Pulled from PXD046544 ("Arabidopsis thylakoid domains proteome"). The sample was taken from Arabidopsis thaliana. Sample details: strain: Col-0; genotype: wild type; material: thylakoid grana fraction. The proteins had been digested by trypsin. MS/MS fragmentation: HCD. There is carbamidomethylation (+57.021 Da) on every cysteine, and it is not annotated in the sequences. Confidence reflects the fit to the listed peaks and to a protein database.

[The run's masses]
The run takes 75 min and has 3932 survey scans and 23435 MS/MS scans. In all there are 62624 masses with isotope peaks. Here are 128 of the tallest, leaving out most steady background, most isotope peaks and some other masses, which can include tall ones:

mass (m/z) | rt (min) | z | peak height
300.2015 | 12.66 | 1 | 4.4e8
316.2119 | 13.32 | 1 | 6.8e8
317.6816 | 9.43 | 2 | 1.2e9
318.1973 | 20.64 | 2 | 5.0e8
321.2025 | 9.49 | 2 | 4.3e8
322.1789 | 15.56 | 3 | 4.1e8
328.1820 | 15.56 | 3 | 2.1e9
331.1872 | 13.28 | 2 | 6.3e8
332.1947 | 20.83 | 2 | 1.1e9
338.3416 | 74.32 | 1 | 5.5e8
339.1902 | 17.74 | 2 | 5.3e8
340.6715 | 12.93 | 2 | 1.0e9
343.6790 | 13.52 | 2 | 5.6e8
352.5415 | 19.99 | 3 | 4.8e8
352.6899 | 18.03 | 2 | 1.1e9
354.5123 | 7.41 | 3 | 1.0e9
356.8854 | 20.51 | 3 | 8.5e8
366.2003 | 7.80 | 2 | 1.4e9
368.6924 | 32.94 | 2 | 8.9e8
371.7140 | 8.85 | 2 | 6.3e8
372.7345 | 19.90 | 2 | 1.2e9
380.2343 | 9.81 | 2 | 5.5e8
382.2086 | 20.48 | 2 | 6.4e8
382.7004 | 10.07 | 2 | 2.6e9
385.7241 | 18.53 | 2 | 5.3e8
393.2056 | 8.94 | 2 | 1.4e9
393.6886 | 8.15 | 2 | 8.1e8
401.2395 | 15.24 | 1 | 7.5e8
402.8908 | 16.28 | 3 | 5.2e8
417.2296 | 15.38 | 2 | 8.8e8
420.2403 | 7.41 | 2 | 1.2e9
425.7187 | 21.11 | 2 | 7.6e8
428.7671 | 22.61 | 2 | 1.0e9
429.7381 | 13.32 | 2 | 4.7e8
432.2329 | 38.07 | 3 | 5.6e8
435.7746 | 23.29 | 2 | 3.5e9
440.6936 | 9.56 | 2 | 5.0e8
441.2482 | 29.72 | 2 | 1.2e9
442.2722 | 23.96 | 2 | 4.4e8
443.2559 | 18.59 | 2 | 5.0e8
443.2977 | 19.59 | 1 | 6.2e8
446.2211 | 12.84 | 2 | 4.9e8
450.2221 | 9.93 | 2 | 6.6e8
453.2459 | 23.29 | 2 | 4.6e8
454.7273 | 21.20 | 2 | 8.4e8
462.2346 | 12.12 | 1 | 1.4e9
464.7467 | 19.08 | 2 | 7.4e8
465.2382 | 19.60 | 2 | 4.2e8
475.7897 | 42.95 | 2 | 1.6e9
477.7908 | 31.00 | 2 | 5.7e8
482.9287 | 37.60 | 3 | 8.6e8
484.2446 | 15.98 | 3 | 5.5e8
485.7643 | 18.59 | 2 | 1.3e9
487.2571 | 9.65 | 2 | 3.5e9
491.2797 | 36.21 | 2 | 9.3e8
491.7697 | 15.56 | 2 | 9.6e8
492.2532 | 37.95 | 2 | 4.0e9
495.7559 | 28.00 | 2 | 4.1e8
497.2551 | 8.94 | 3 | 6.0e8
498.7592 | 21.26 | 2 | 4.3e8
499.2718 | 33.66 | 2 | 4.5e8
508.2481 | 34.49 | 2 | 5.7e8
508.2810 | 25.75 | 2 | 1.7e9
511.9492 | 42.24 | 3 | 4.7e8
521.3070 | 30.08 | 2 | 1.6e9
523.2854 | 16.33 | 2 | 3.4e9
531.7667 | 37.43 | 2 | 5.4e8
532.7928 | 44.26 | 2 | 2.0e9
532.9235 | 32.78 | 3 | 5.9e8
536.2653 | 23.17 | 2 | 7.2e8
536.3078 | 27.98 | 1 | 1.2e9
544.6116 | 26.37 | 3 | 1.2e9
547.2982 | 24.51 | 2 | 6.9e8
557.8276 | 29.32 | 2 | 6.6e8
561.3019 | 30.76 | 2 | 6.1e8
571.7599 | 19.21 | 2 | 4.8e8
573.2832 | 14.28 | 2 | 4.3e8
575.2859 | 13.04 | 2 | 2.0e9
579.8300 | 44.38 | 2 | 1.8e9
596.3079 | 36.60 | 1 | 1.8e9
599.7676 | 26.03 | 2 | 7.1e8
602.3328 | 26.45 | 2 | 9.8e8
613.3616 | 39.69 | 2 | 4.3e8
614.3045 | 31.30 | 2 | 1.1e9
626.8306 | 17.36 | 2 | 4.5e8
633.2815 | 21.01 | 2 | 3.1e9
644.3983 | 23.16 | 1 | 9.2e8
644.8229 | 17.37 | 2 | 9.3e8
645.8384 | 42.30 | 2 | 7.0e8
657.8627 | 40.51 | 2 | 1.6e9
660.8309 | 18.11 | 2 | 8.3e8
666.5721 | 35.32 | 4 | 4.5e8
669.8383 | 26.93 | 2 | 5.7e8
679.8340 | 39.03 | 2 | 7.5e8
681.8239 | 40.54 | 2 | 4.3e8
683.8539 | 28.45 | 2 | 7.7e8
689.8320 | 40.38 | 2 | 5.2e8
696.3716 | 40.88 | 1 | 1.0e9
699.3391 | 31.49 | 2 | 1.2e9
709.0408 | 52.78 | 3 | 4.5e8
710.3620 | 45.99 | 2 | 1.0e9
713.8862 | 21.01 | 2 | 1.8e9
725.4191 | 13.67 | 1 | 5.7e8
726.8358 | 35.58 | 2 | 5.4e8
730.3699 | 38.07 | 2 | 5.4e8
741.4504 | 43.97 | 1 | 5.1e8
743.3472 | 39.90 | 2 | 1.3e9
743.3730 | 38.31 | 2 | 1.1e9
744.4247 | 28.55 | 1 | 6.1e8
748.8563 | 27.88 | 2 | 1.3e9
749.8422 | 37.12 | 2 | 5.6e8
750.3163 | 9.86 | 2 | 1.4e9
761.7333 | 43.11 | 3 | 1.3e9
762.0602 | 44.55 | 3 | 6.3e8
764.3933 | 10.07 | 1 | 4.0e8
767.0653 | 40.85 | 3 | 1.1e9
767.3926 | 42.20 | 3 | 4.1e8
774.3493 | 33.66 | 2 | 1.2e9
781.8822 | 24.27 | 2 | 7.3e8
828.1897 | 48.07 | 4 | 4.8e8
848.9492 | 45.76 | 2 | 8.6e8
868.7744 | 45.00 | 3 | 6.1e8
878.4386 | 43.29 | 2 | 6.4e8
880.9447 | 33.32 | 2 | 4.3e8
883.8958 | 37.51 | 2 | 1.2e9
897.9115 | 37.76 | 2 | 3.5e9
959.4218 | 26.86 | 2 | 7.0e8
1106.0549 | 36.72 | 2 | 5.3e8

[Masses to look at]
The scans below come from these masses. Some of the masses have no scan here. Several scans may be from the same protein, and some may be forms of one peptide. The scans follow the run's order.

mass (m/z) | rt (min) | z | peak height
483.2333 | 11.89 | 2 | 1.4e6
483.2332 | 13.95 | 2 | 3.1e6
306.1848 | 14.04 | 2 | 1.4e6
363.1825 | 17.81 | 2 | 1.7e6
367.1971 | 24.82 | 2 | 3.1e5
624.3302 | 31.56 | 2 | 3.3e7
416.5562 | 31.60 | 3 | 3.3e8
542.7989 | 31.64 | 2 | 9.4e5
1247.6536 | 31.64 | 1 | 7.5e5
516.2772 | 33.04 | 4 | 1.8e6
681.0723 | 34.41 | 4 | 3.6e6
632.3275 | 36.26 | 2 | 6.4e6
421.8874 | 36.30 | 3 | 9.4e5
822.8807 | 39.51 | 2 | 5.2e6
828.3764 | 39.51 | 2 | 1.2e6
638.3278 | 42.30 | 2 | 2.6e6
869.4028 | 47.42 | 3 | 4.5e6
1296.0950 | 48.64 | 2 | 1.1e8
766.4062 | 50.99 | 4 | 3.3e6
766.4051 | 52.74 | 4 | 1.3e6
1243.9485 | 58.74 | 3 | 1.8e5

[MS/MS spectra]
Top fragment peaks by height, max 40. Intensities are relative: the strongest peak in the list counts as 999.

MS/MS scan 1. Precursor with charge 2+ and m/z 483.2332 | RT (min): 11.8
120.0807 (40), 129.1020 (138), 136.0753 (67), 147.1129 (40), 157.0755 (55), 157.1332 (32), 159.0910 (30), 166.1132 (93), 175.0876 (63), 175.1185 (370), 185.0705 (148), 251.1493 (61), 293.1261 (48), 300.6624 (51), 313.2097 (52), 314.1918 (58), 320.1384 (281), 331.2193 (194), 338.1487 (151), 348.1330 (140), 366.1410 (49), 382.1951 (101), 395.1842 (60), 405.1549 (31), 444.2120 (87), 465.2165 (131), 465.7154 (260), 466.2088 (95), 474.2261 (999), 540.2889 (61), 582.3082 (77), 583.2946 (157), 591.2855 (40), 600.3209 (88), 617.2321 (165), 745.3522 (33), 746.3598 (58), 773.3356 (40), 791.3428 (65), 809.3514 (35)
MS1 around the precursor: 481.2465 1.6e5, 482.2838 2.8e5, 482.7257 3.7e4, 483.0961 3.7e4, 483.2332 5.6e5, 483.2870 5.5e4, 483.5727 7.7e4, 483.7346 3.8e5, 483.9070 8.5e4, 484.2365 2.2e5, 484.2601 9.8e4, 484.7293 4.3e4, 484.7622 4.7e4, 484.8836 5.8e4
Marked peaks: precursor-H2O^2 474.2261, y1 175.1185, y2 331.2193, b5-H2O 617.2321, y5-NH3 583.2946, a2 338.1487, b2-H2O 348.1330, y6^2 382.1951, y5 600.3209, y5-H2O 582.3082, imm(Y) 136.0753, b6 791.3428, a1 175.0876, y2-NH3 314.1918, y6-NH3 746.3598, y2-H2O 313.2097, y5^2 300.6624, b2 366.1410, b6-H2O 773.3356, b3-H2O 405.1549, imm(W) 159.0910
Peptide call: W[+15.9949]YGPDRR (probable)
Source protein: Chlorophyll a-b binding protein CP26, chloroplastic (LHCB5, Q9XF89)

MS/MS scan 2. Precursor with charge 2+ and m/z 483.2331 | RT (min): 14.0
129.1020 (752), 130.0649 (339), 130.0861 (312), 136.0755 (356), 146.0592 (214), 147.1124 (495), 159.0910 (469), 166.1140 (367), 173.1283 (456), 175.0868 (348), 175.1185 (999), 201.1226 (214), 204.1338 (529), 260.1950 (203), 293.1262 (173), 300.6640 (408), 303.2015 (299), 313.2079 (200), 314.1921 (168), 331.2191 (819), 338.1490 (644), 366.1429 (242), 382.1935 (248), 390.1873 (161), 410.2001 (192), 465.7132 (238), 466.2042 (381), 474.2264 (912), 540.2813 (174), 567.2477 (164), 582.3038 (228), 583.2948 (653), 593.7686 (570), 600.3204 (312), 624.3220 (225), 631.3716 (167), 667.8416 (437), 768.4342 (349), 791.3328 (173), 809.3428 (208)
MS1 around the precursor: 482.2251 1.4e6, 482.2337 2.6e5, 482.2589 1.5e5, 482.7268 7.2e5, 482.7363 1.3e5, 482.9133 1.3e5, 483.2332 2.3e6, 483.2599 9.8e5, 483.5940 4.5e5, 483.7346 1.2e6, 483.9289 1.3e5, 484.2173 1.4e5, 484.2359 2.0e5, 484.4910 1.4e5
Same precursor as scan 1, but 2 min later. Shared peaks include that scan's b2, y1, y2, y5, y5^2 and y6^2.
Marked peaks: y1 175.1185, precursor-H2O^2 474.2264, y2 331.2191, y5-NH3 583.2948, a2 338.1490, imm(W) 159.0910, y5^2 300.6640, imm(Y) 136.0755, a1 175.0868, y5 600.3204, y6^2 382.1935, b2 366.1429, y5-H2O 582.3038, y2-H2O 313.2079, y2-NH3 314.1921
Peptide call: W[+15.9949]YGPDRR (likely)
Source protein: Chlorophyll a-b binding protein CP26, chloroplastic (LHCB5, Q9XF89), if the peptide is right

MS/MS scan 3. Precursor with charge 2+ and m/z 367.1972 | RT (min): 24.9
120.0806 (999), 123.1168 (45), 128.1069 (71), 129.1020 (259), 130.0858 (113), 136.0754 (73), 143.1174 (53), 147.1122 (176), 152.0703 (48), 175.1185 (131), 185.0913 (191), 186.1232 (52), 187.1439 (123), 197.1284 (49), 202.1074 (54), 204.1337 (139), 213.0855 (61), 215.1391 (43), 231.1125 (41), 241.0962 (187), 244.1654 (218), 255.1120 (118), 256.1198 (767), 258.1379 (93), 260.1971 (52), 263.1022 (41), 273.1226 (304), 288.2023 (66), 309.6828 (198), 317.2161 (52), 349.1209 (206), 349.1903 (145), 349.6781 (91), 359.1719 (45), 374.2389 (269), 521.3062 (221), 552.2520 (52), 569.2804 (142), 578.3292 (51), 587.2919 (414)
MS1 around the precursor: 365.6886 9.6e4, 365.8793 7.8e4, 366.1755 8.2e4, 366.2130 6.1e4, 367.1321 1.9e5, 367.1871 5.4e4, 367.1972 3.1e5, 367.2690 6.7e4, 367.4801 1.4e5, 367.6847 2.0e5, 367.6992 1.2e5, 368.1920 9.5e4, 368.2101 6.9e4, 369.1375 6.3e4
Marked peaks: imm(F) 120.0806, y4 374.2389, y1-H2O 129.1020, y5 521.3062, y6^2 309.6828, a2 185.0913, y1 147.1122, y2 204.1337, y1-NH3 130.0858, b2 213.0855, y3 317.2161, y2-H2O 186.1232
Peptide call: DPFGLGK (confident)
Source protein: Chlorophyll a-b binding protein CP26, chloroplastic (LHCB5, Q9XF89) (or a close relative)

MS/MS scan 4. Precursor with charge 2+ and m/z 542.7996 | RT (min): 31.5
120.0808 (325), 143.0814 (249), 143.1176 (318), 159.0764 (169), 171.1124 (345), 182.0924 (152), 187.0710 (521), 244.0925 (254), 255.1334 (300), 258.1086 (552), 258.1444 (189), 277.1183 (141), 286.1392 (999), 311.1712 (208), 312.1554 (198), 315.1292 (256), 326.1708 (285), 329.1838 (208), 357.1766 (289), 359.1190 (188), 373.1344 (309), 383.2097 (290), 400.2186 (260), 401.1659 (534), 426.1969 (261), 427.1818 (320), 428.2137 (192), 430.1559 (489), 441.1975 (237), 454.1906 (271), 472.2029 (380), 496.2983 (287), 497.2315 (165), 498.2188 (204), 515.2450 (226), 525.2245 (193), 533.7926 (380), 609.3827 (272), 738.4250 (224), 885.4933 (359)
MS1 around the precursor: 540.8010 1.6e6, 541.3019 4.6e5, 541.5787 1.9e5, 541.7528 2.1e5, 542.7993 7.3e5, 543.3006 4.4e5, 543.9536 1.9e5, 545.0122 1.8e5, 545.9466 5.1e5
Marked peaks: precursor-H2O^2 533.7926, y7 885.4933, imm(F) 120.0808, y4 496.2983, y5 609.3827, y6 738.4250, b2-H2O 182.0924
Peptide call: QAFELIHAR (probable)
Source protein: Chlorophyll a-b binding protein CP26, chloroplastic (LHCB5, Q9XF89)

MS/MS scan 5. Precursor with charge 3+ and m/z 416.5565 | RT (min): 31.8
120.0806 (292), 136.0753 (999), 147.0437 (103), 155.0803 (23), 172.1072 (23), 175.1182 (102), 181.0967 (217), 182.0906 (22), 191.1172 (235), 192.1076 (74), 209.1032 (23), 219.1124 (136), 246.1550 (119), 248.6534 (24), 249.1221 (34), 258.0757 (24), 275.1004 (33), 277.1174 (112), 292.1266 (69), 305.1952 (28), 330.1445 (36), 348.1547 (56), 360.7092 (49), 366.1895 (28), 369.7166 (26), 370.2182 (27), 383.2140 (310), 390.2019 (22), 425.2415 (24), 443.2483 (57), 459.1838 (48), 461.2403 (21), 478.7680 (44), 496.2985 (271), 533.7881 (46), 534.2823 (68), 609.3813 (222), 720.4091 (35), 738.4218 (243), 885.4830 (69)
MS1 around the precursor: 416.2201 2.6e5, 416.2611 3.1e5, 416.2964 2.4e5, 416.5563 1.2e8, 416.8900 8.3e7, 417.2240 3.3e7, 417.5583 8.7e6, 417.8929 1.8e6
Compared with scan 4, this peptide measures about 163.06 Da heavier. Recurring here: that scan's y4, y5, y6 and y7.
Marked peaks: imm(Y) 136.0753, y3 383.2140, imm(F) 120.0806, y4 496.2985, y6 738.4218, internal AF-CO 191.1172, y5 609.3813, internal AF 219.1124, y2 246.1550, internal FE 277.1174, y1 175.1182, y3^2 192.1076, y7 885.4830, b2 292.1266, y9-NH3^2 534.2823, y7^2 443.2483, internal AFE 348.1547, y6-H2O^2 360.7092, y9-H2O^2 533.7881, y8^2 478.7680, internal AFE-H2O 330.1445, y6-H2O 720.4091, internal FE-CO 249.1221, b2-NH3 275.1004, y5^2 305.1952, y3-NH3 366.1895, y6^2 369.7166, y4^2 248.6534, internal HA 209.1032, internal FEL 390.2019, internal AFEL 461.2403
Peptide call: YQAFELIHAR (confident)
Source protein: Chlorophyll a-b binding protein CP26, chloroplastic (LHCB5, Q9XF89)

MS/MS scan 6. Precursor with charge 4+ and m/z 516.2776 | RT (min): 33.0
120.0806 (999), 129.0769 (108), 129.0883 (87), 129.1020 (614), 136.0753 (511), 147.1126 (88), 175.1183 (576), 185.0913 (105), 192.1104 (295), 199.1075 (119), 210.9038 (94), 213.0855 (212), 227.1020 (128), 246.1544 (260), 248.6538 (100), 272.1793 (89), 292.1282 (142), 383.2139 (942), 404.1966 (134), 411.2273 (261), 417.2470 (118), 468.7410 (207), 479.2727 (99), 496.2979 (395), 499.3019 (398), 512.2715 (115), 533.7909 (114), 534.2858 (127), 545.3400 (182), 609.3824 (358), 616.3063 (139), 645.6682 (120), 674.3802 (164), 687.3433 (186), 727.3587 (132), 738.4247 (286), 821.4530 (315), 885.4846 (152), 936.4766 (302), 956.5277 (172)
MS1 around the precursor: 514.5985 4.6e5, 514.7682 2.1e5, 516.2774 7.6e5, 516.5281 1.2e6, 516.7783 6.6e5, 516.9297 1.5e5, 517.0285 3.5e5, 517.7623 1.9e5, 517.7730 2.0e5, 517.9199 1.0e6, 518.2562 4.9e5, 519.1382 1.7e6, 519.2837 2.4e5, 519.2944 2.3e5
Compared with scan 5, this peptide measures about 814.43 Da heavier. Shared peaks include scan 5's y2, y3, y3^2, y4, y4^2, y5, y6 and y7.
Marked peaks: imm(F) 120.0806, y3 383.2139, y1 175.1183, imm(Y) 136.0753, y4 496.2979, y5 609.3824, y3^2 192.1104, y6 738.4247, y2 246.1544, b6 687.3433, y8 956.5277, y7 885.4846, internal YQ 292.1282, b5 616.3063, b12^2 727.3587, internal PE 227.1020, y9-NH3^2 534.2858, internal PE-CO 199.1075, y9-H2O^2 533.7909, y4^2 248.6538, y4-NH3 479.2727
Peptide call: KPENFAKYQAFELIHAR (confident)
Source protein: Chlorophyll a-b binding protein CP26, chloroplastic (LHCB5, Q9XF89)

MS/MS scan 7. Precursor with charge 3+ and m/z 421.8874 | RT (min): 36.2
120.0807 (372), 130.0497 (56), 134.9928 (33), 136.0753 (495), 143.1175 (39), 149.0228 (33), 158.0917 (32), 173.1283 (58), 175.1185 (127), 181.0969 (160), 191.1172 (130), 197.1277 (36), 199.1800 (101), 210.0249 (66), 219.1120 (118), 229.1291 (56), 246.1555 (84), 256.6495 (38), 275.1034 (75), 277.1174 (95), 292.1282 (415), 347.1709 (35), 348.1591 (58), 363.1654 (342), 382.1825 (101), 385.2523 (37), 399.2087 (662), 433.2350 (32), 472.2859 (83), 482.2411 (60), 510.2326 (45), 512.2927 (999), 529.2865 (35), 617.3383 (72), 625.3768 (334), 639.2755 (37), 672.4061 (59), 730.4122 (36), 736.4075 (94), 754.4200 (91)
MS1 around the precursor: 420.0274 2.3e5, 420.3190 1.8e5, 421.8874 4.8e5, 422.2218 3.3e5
Relative to scan 5, the neutral mass is about 15.99 Da heavier. Recurring here: that scan's b2, y1 and y2. Moved by the same mass, divided by the ion's charge: that scan's y3 to 399.2087, y4 to 512.2927, y4^2 to 256.6495, y5 to 625.3768, y6 to 754.4200.
Marked peaks: y4 512.2927, y3 399.2087, imm(Y) 136.0753, b2 292.1282, imm(F) 120.0807, b3 363.1654, y5 625.3768, internal AF-CO 191.1172, y1 175.1185, internal AF 219.1120, y3-NH3 382.1825, internal FE 277.1174, y6-H2O 736.4075, y6 754.4200, y2 246.1555, b2-NH3 275.1034, a4 482.2411, y2-NH3 229.1291, b4 510.2326, y4^2 256.6495, b5 639.2755, internal QAF 347.1709, y1-NH3 158.0917
Peptide call: YQAFELIH[+15.9949]AR (probable)
Source protein: Chlorophyll a-b binding protein CP26, chloroplastic (LHCB5, Q9XF89)

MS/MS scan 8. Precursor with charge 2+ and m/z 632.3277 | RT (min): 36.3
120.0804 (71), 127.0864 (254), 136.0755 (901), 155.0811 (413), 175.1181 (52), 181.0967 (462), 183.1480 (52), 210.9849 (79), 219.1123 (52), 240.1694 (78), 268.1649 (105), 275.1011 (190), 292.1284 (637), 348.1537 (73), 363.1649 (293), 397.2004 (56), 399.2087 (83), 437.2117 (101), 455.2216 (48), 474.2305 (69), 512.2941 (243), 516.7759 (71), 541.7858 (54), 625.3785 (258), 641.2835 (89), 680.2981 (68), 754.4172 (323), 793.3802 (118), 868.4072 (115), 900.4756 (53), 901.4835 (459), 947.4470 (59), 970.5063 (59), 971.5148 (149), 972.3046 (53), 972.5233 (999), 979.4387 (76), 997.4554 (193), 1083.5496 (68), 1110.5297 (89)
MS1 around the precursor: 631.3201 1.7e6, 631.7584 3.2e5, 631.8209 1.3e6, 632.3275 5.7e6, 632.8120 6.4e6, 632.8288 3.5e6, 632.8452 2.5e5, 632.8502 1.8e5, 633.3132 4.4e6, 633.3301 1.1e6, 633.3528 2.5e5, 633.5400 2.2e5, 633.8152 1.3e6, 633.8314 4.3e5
Same neutral mass as scan 7, in a different charge state and at about the same time. The peaks in common include that scan's b2, b3, y1, y3, y4, y5 and y6.
Marked peaks: y8 972.5233, imm(Y) 136.0755, b2 292.1284, y7 901.4835, y6 754.4172, b3 363.1649, y5 625.3785, y4 512.2941, b2-NH3 275.1011, y3 399.2087, internal AFE 348.1537, imm(F) 120.0804, y9-NH3 1083.5496, y9-H2O^2 541.7858, y1 175.1181, internal AF 219.1123
Peptide call: YQAFELIH[+15.9949]AR (likely)
Source protein: Chlorophyll a-b binding protein CP26, chloroplastic (LHCB5, Q9XF89), if the peptide is right

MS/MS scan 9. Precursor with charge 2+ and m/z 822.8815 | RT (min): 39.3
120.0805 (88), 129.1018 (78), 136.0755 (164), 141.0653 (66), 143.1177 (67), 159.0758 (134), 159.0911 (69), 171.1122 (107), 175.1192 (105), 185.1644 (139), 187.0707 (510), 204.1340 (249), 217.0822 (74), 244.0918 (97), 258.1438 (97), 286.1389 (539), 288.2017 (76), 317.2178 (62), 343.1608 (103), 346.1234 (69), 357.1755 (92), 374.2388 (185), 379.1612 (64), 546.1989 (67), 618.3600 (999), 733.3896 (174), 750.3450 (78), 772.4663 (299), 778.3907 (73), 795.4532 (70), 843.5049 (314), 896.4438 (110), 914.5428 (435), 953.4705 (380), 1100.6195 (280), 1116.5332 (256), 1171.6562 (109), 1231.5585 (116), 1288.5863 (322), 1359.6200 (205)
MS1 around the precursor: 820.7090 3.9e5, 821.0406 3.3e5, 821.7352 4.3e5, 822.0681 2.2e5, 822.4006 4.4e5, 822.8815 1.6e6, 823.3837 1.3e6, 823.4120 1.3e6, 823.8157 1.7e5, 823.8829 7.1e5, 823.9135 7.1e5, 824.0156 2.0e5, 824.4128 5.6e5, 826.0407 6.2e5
Relative to scan 3, the neutral mass is about 911.37 Da heavier. Shared peaks include scan 3's y2, y3 and y4.
Marked peaks: y6 618.3600, b3 286.1389, b2 187.0707, y9 953.4705, y12 1288.5863, y10 1116.5332, y2 204.1340, y13 1359.6200, y4 374.2388, y7 733.3896, imm(Y) 136.0755, a2 159.0758, y11 1231.5585, y8 896.4438, internal VA 171.1122, internal VAGD 343.1608, a3 258.1438, internal AGD 244.0918, b4 357.1755, imm(F) 120.0805, y1-H2O 129.1018, internal VA-CO 143.1177, y3 317.2178
Peptide call: GEVAGDYGYDPFGLGK (confident)
Source protein: Chlorophyll a-b binding protein CP26, chloroplastic (LHCB5, Q9XF89)

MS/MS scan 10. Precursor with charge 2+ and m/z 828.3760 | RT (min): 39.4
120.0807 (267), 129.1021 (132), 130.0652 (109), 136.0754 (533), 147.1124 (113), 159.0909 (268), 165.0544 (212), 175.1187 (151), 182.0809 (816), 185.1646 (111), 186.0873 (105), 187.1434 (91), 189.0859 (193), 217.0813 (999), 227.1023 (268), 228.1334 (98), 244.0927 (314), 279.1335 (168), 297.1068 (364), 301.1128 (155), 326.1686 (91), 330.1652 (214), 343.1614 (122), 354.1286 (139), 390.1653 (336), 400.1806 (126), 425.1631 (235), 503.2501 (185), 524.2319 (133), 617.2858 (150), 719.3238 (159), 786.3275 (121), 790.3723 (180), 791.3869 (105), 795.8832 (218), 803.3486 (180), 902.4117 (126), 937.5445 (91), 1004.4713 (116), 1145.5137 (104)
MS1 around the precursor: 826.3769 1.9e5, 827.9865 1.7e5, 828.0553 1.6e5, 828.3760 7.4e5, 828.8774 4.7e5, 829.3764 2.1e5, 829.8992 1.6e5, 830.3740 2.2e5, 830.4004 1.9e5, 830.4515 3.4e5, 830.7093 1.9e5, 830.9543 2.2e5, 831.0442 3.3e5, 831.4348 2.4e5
Marked peaks: b2 217.0813, y1 182.0809, imm(Y) 136.0754, y2 297.1068, internal PEY 390.1653, internal AGD 244.0927, internal PE 227.1023, y4 425.1631, b3 330.1652, a2 189.0859, internal IPEY 503.2501, b6 719.3238, internal NGE 301.1128, y3 354.1286, y5 524.2319, internal NGEV 400.1806, internal VAGD 343.1614, internal LN 228.1334
Peptide call: SEIPEYLNGEVAGDY (confident)
Source protein: Chlorophyll a-b binding protein CP26, chloroplastic (LHCB5, Q9XF89)

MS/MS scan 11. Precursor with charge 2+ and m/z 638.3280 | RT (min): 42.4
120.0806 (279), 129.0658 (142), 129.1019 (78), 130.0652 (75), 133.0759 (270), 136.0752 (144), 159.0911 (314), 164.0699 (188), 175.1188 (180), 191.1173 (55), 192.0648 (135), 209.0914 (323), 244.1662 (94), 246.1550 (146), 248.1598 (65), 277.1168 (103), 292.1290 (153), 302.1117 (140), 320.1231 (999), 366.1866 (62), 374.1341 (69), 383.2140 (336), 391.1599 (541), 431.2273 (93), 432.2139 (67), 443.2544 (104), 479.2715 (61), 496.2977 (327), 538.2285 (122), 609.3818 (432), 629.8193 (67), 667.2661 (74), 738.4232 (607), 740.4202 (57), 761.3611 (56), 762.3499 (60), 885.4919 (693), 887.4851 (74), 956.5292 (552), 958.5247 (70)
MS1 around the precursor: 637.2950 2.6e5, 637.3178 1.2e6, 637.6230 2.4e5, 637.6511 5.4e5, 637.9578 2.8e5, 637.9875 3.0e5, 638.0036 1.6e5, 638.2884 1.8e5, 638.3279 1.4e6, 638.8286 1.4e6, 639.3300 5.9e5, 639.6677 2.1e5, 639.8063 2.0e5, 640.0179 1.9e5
Compared with scan 5, this peptide measures about 27.99 Da heavier. The peaks in common include that scan's y1, y2, y3, y4, y5, y6, y7 and y7^2. Moved by the same mass: scan 5's b2 to 320.1231.
Marked peaks: b2 320.1231, y7 885.4919, y6 738.4232, y8 956.5292, b3 391.1599, y5 609.3818, y3 383.2140, y4 496.2977, imm(F) 120.0806, a1 164.0699, y1 175.1188, a2 292.1290, y2 246.1550, imm(Y) 136.0752, b2-H2O 302.1117, b1 192.0648, b4 538.2285, y7^2 443.2544, internal FE 277.1168, b5 667.2661, b3-NH3 374.1341, y3-NH3 366.1866, y4-NH3 479.2715, b6-H2O 762.3499
Peptide call: [+27.9949]-YQAFELIHAR (probable)
Source protein: Chlorophyll a-b binding protein CP26, chloroplastic (LHCB5, Q9XF89)

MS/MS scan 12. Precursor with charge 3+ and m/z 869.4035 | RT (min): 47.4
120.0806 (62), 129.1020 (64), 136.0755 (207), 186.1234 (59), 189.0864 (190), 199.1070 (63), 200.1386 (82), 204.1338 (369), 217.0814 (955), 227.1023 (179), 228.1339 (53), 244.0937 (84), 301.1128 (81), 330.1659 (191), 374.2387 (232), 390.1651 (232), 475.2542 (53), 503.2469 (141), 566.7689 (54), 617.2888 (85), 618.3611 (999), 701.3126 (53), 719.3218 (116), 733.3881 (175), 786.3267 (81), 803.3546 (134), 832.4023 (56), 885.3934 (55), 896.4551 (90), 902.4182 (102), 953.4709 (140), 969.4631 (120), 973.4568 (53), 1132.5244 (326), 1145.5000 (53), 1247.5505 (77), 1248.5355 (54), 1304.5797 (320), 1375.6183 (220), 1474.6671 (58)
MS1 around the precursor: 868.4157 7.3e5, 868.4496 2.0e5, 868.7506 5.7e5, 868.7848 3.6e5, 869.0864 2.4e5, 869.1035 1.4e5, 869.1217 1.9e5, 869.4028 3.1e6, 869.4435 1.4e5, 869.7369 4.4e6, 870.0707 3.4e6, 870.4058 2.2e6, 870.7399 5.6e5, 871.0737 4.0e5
Marked peaks: none
Peptide call: none found

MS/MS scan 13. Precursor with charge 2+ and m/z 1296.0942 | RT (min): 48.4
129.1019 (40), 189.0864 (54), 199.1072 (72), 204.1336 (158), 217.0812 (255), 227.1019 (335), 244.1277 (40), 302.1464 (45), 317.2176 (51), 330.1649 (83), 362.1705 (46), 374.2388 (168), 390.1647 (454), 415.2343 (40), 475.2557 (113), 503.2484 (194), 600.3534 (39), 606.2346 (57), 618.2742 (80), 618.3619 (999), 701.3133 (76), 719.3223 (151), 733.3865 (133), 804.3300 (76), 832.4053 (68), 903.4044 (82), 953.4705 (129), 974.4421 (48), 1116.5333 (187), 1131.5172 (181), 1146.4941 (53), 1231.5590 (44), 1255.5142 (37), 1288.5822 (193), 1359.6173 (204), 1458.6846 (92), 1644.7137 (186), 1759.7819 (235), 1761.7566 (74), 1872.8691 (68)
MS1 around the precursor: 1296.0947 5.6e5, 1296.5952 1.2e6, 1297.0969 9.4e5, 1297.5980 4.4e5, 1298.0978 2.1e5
Relative to scan 10, this peptide measures about 935.44 Da heavier. The peaks in common include scan 10's b2, b3 and b6.
Marked peaks: y6 618.3619, internal PEY 390.1647, internal PE 227.1019, b2 217.0812, y17 1759.7819, y13 1359.6173, internal IPEY 503.2484, y12 1288.5822, y10 1116.5333, y21^2 1131.5172, y4 374.2388, y2 204.1336, b6 719.3223, y7 733.3865, y9 953.4705, y14 1458.6846, b3 330.1649, internal PEYLN[+0.9840] 618.2742, b6-H2O 701.3133, internal PE-CO 199.1072, b7 832.4053, y18 1872.8691, a2 189.0864, y3 317.2176, internal PFG 302.1464, y11 1231.5590, y1-H2O 129.1019, internal PFGL 415.2343
Peptide call: SEIPEYLN[+0.9840]GEVAGDYGYDPFGLGK (probable)
Source protein: Chlorophyll a-b binding protein CP26, chloroplastic (LHCB5, Q9XF89)

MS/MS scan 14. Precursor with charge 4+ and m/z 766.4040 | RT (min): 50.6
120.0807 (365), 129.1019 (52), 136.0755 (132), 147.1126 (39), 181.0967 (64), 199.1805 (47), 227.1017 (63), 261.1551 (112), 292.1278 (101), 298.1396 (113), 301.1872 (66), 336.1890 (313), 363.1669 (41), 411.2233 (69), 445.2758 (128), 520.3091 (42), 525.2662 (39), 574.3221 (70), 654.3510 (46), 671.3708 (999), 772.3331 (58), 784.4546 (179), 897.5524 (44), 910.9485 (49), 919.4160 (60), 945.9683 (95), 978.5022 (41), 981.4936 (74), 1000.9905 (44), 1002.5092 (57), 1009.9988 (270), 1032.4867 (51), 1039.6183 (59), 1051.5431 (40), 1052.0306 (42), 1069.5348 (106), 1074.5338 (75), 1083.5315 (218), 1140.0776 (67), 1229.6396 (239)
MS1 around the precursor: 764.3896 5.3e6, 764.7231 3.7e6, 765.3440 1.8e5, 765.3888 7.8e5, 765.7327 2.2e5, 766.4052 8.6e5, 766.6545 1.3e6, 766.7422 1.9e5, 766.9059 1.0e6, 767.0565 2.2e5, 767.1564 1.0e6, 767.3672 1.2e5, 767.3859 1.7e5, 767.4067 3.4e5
Marked peaks: y6 671.3708, imm(F) 120.0807, y6^2 336.1890, b18^2 1009.9988, b10 1229.6396, b19^2 1083.5315, y7 784.4546, imm(Y) 136.0755, y4 445.2758, internal PEA 298.1396, y2 261.1551, b2 292.1278, b16^2 945.9683, b19-H2O^2 1074.5338, b17^2 981.4936, y5 574.3221, internal IPEA 411.2233, b20^2 1140.0776, internal PE 227.1017, b8 1002.5092, y1-H2O 129.1019, y6-NH3 654.3510, b18-H2O^2 1000.9905, b3 363.1669, internal PEALN 525.2662, y1 147.1126
Peptide call: YQAFELIHARW[+15.9949]AM[+15.9949]LGAAGFIIPEALNK (likely)
Source protein: Chlorophyll a-b binding protein CP26, chloroplastic (LHCB5, Q9XF89), if the peptide is right

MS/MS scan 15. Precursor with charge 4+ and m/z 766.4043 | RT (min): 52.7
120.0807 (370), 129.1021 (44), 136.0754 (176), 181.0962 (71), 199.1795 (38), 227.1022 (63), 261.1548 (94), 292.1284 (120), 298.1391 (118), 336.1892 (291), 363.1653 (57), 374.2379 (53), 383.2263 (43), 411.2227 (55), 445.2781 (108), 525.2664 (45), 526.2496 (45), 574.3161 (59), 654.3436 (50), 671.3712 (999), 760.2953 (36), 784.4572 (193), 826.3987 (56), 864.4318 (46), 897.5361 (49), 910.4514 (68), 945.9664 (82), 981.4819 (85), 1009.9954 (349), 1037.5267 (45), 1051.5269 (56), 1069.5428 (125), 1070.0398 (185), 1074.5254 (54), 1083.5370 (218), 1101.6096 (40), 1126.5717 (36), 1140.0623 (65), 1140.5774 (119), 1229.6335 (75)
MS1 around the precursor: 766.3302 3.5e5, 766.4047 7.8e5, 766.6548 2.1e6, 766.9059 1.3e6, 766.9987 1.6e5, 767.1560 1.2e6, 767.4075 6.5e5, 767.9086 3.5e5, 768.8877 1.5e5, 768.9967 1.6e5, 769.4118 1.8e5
Marked peaks: y6 671.3712, imm(F) 120.0807, b18^2 1009.9954, y6^2 336.1892, b19^2 1083.5370, y7 784.4572, imm(Y) 136.0754, b2 292.1284, internal PEA 298.1391, y4 445.2781, y2 261.1548, b17^2 981.4819, b16^2 945.9664, b10 1229.6335, b15^2 910.4514, b20^2 1140.0623, internal PE 227.1022, y5 574.3161, b3 363.1653, internal IPEA 411.2227, b19-H2O^2 1074.5254, y3 374.2379, y6-NH3 654.3436, y8 897.5361, internal PEALN 525.2664, y1-H2O 129.1021
Peptide call: YQAFELIHARW[+15.9949]AM[+15.9949]LGAAGFIIPEALNK (possible) / YQAFELIH[+15.9949]ARWAM[+15.9949]LGAAGFIIPEALNK (unlikely)
These differ only in where the modification sits.
Source protein: Chlorophyll a-b binding protein CP26, chloroplastic (LHCB5, Q9XF89), if the peptide is right

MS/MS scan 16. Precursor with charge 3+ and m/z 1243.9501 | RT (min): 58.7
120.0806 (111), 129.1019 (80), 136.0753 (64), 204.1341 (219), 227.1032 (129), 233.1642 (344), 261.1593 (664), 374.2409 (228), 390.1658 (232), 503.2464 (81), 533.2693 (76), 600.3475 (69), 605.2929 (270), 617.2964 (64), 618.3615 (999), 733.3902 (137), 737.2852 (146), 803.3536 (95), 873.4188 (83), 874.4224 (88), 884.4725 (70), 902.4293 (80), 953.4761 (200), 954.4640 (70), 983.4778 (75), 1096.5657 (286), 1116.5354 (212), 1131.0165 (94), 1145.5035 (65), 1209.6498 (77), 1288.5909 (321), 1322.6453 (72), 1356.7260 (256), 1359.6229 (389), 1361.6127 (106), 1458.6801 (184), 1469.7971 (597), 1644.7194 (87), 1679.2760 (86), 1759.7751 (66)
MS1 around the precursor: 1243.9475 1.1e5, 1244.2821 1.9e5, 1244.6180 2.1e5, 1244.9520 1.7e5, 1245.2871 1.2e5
Against scan 9, the neutral mass is about 2085.08 Da heavier. Recurring here: that scan's y2, y6, y7, y9, y10, y12 and y13.
Marked peaks: y6 618.3615, b2 261.1593, b13 1469.7971, y13 1359.6229, a2 233.1642, y12 1288.5909, b12 1356.7260, internal PEY 390.1658, b3 374.2409, y2 204.1341, y10 1116.5354, y9 953.4761, y14 1458.6801, y7 733.3902, internal PE 227.1032, imm(F) 120.0806, y21^2 1131.0165, internal IPEY 503.2464, y1-H2O 129.1019, b11-H2O 1209.6498, internal PEYLN 617.2964, imm(Y) 136.0753
Peptide call: IFLPDGLLDRSEIPEYLNGEVAGDYGYDPFGLGK (probable)
Source protein: Chlorophyll a-b binding protein CP26, chloroplastic (LHCB5, Q9XF89)

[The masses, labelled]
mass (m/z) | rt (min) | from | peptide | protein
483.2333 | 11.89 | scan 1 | W[+15.9949]YGPDRR | LHCB5
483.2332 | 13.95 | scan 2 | W[+15.9949]YGPDRR (uncertain) | LHCB5, if the peptide is right
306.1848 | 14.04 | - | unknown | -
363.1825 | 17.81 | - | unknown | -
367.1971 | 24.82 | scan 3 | DPFGLGK | LHCB5 (or a close relative)
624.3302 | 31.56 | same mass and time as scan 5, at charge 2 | YQAFELIHAR | LHCB5
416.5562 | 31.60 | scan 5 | YQAFELIHAR | LHCB5
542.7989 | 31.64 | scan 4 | QAFELIHAR | LHCB5
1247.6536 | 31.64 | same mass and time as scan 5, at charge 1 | YQAFELIHAR | LHCB5
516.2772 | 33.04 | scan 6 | KPENFAKYQAFELIHAR | LHCB5
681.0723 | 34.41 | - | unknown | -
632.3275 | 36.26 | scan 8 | YQAFELIH[+15.9949]AR (uncertain) | LHCB5, if the peptide is right
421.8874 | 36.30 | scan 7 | YQAFELIH[+15.9949]AR | LHCB5
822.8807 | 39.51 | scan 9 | GEVAGDYGYDPFGLGK | LHCB5
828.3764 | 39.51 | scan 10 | SEIPEYLNGEVAGDY | LHCB5
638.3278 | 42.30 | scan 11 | [+27.9949]-YQAFELIHAR | LHCB5
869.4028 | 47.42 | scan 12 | unknown | -
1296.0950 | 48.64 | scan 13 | SEIPEYLN[+0.9840]GEVAGDYGYDPFGLGK | LHCB5
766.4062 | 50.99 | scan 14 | YQAFELIHARW[+15.9949]AM[+15.9949]LGAAGFIIPEALNK (uncertain) | LHCB5, if the peptide is right
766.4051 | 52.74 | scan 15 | YQAFELIHARW[+15.9949]AM[+15.9949]LGAAGFIIPEALNK (uncertain) | LHCB5, if the peptide is right
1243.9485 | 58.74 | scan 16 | IFLPDGLLDRSEIPEYLNGEVAGDYGYDPFGLGK | LHCB5

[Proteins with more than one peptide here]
- Scans 1, 3, 4, 5, 6, 7, 9, 10, 11, 13 and 16: 9 peptides of Chlorophyll a-b binding protein CP26, chloroplastic (LHCB5, Q9XF89). These scans cover residues 62-119 of its 280 residues. 1 of the peptides could also come from a close relative. Scans 2, 8, 14 and 15 may belong here too.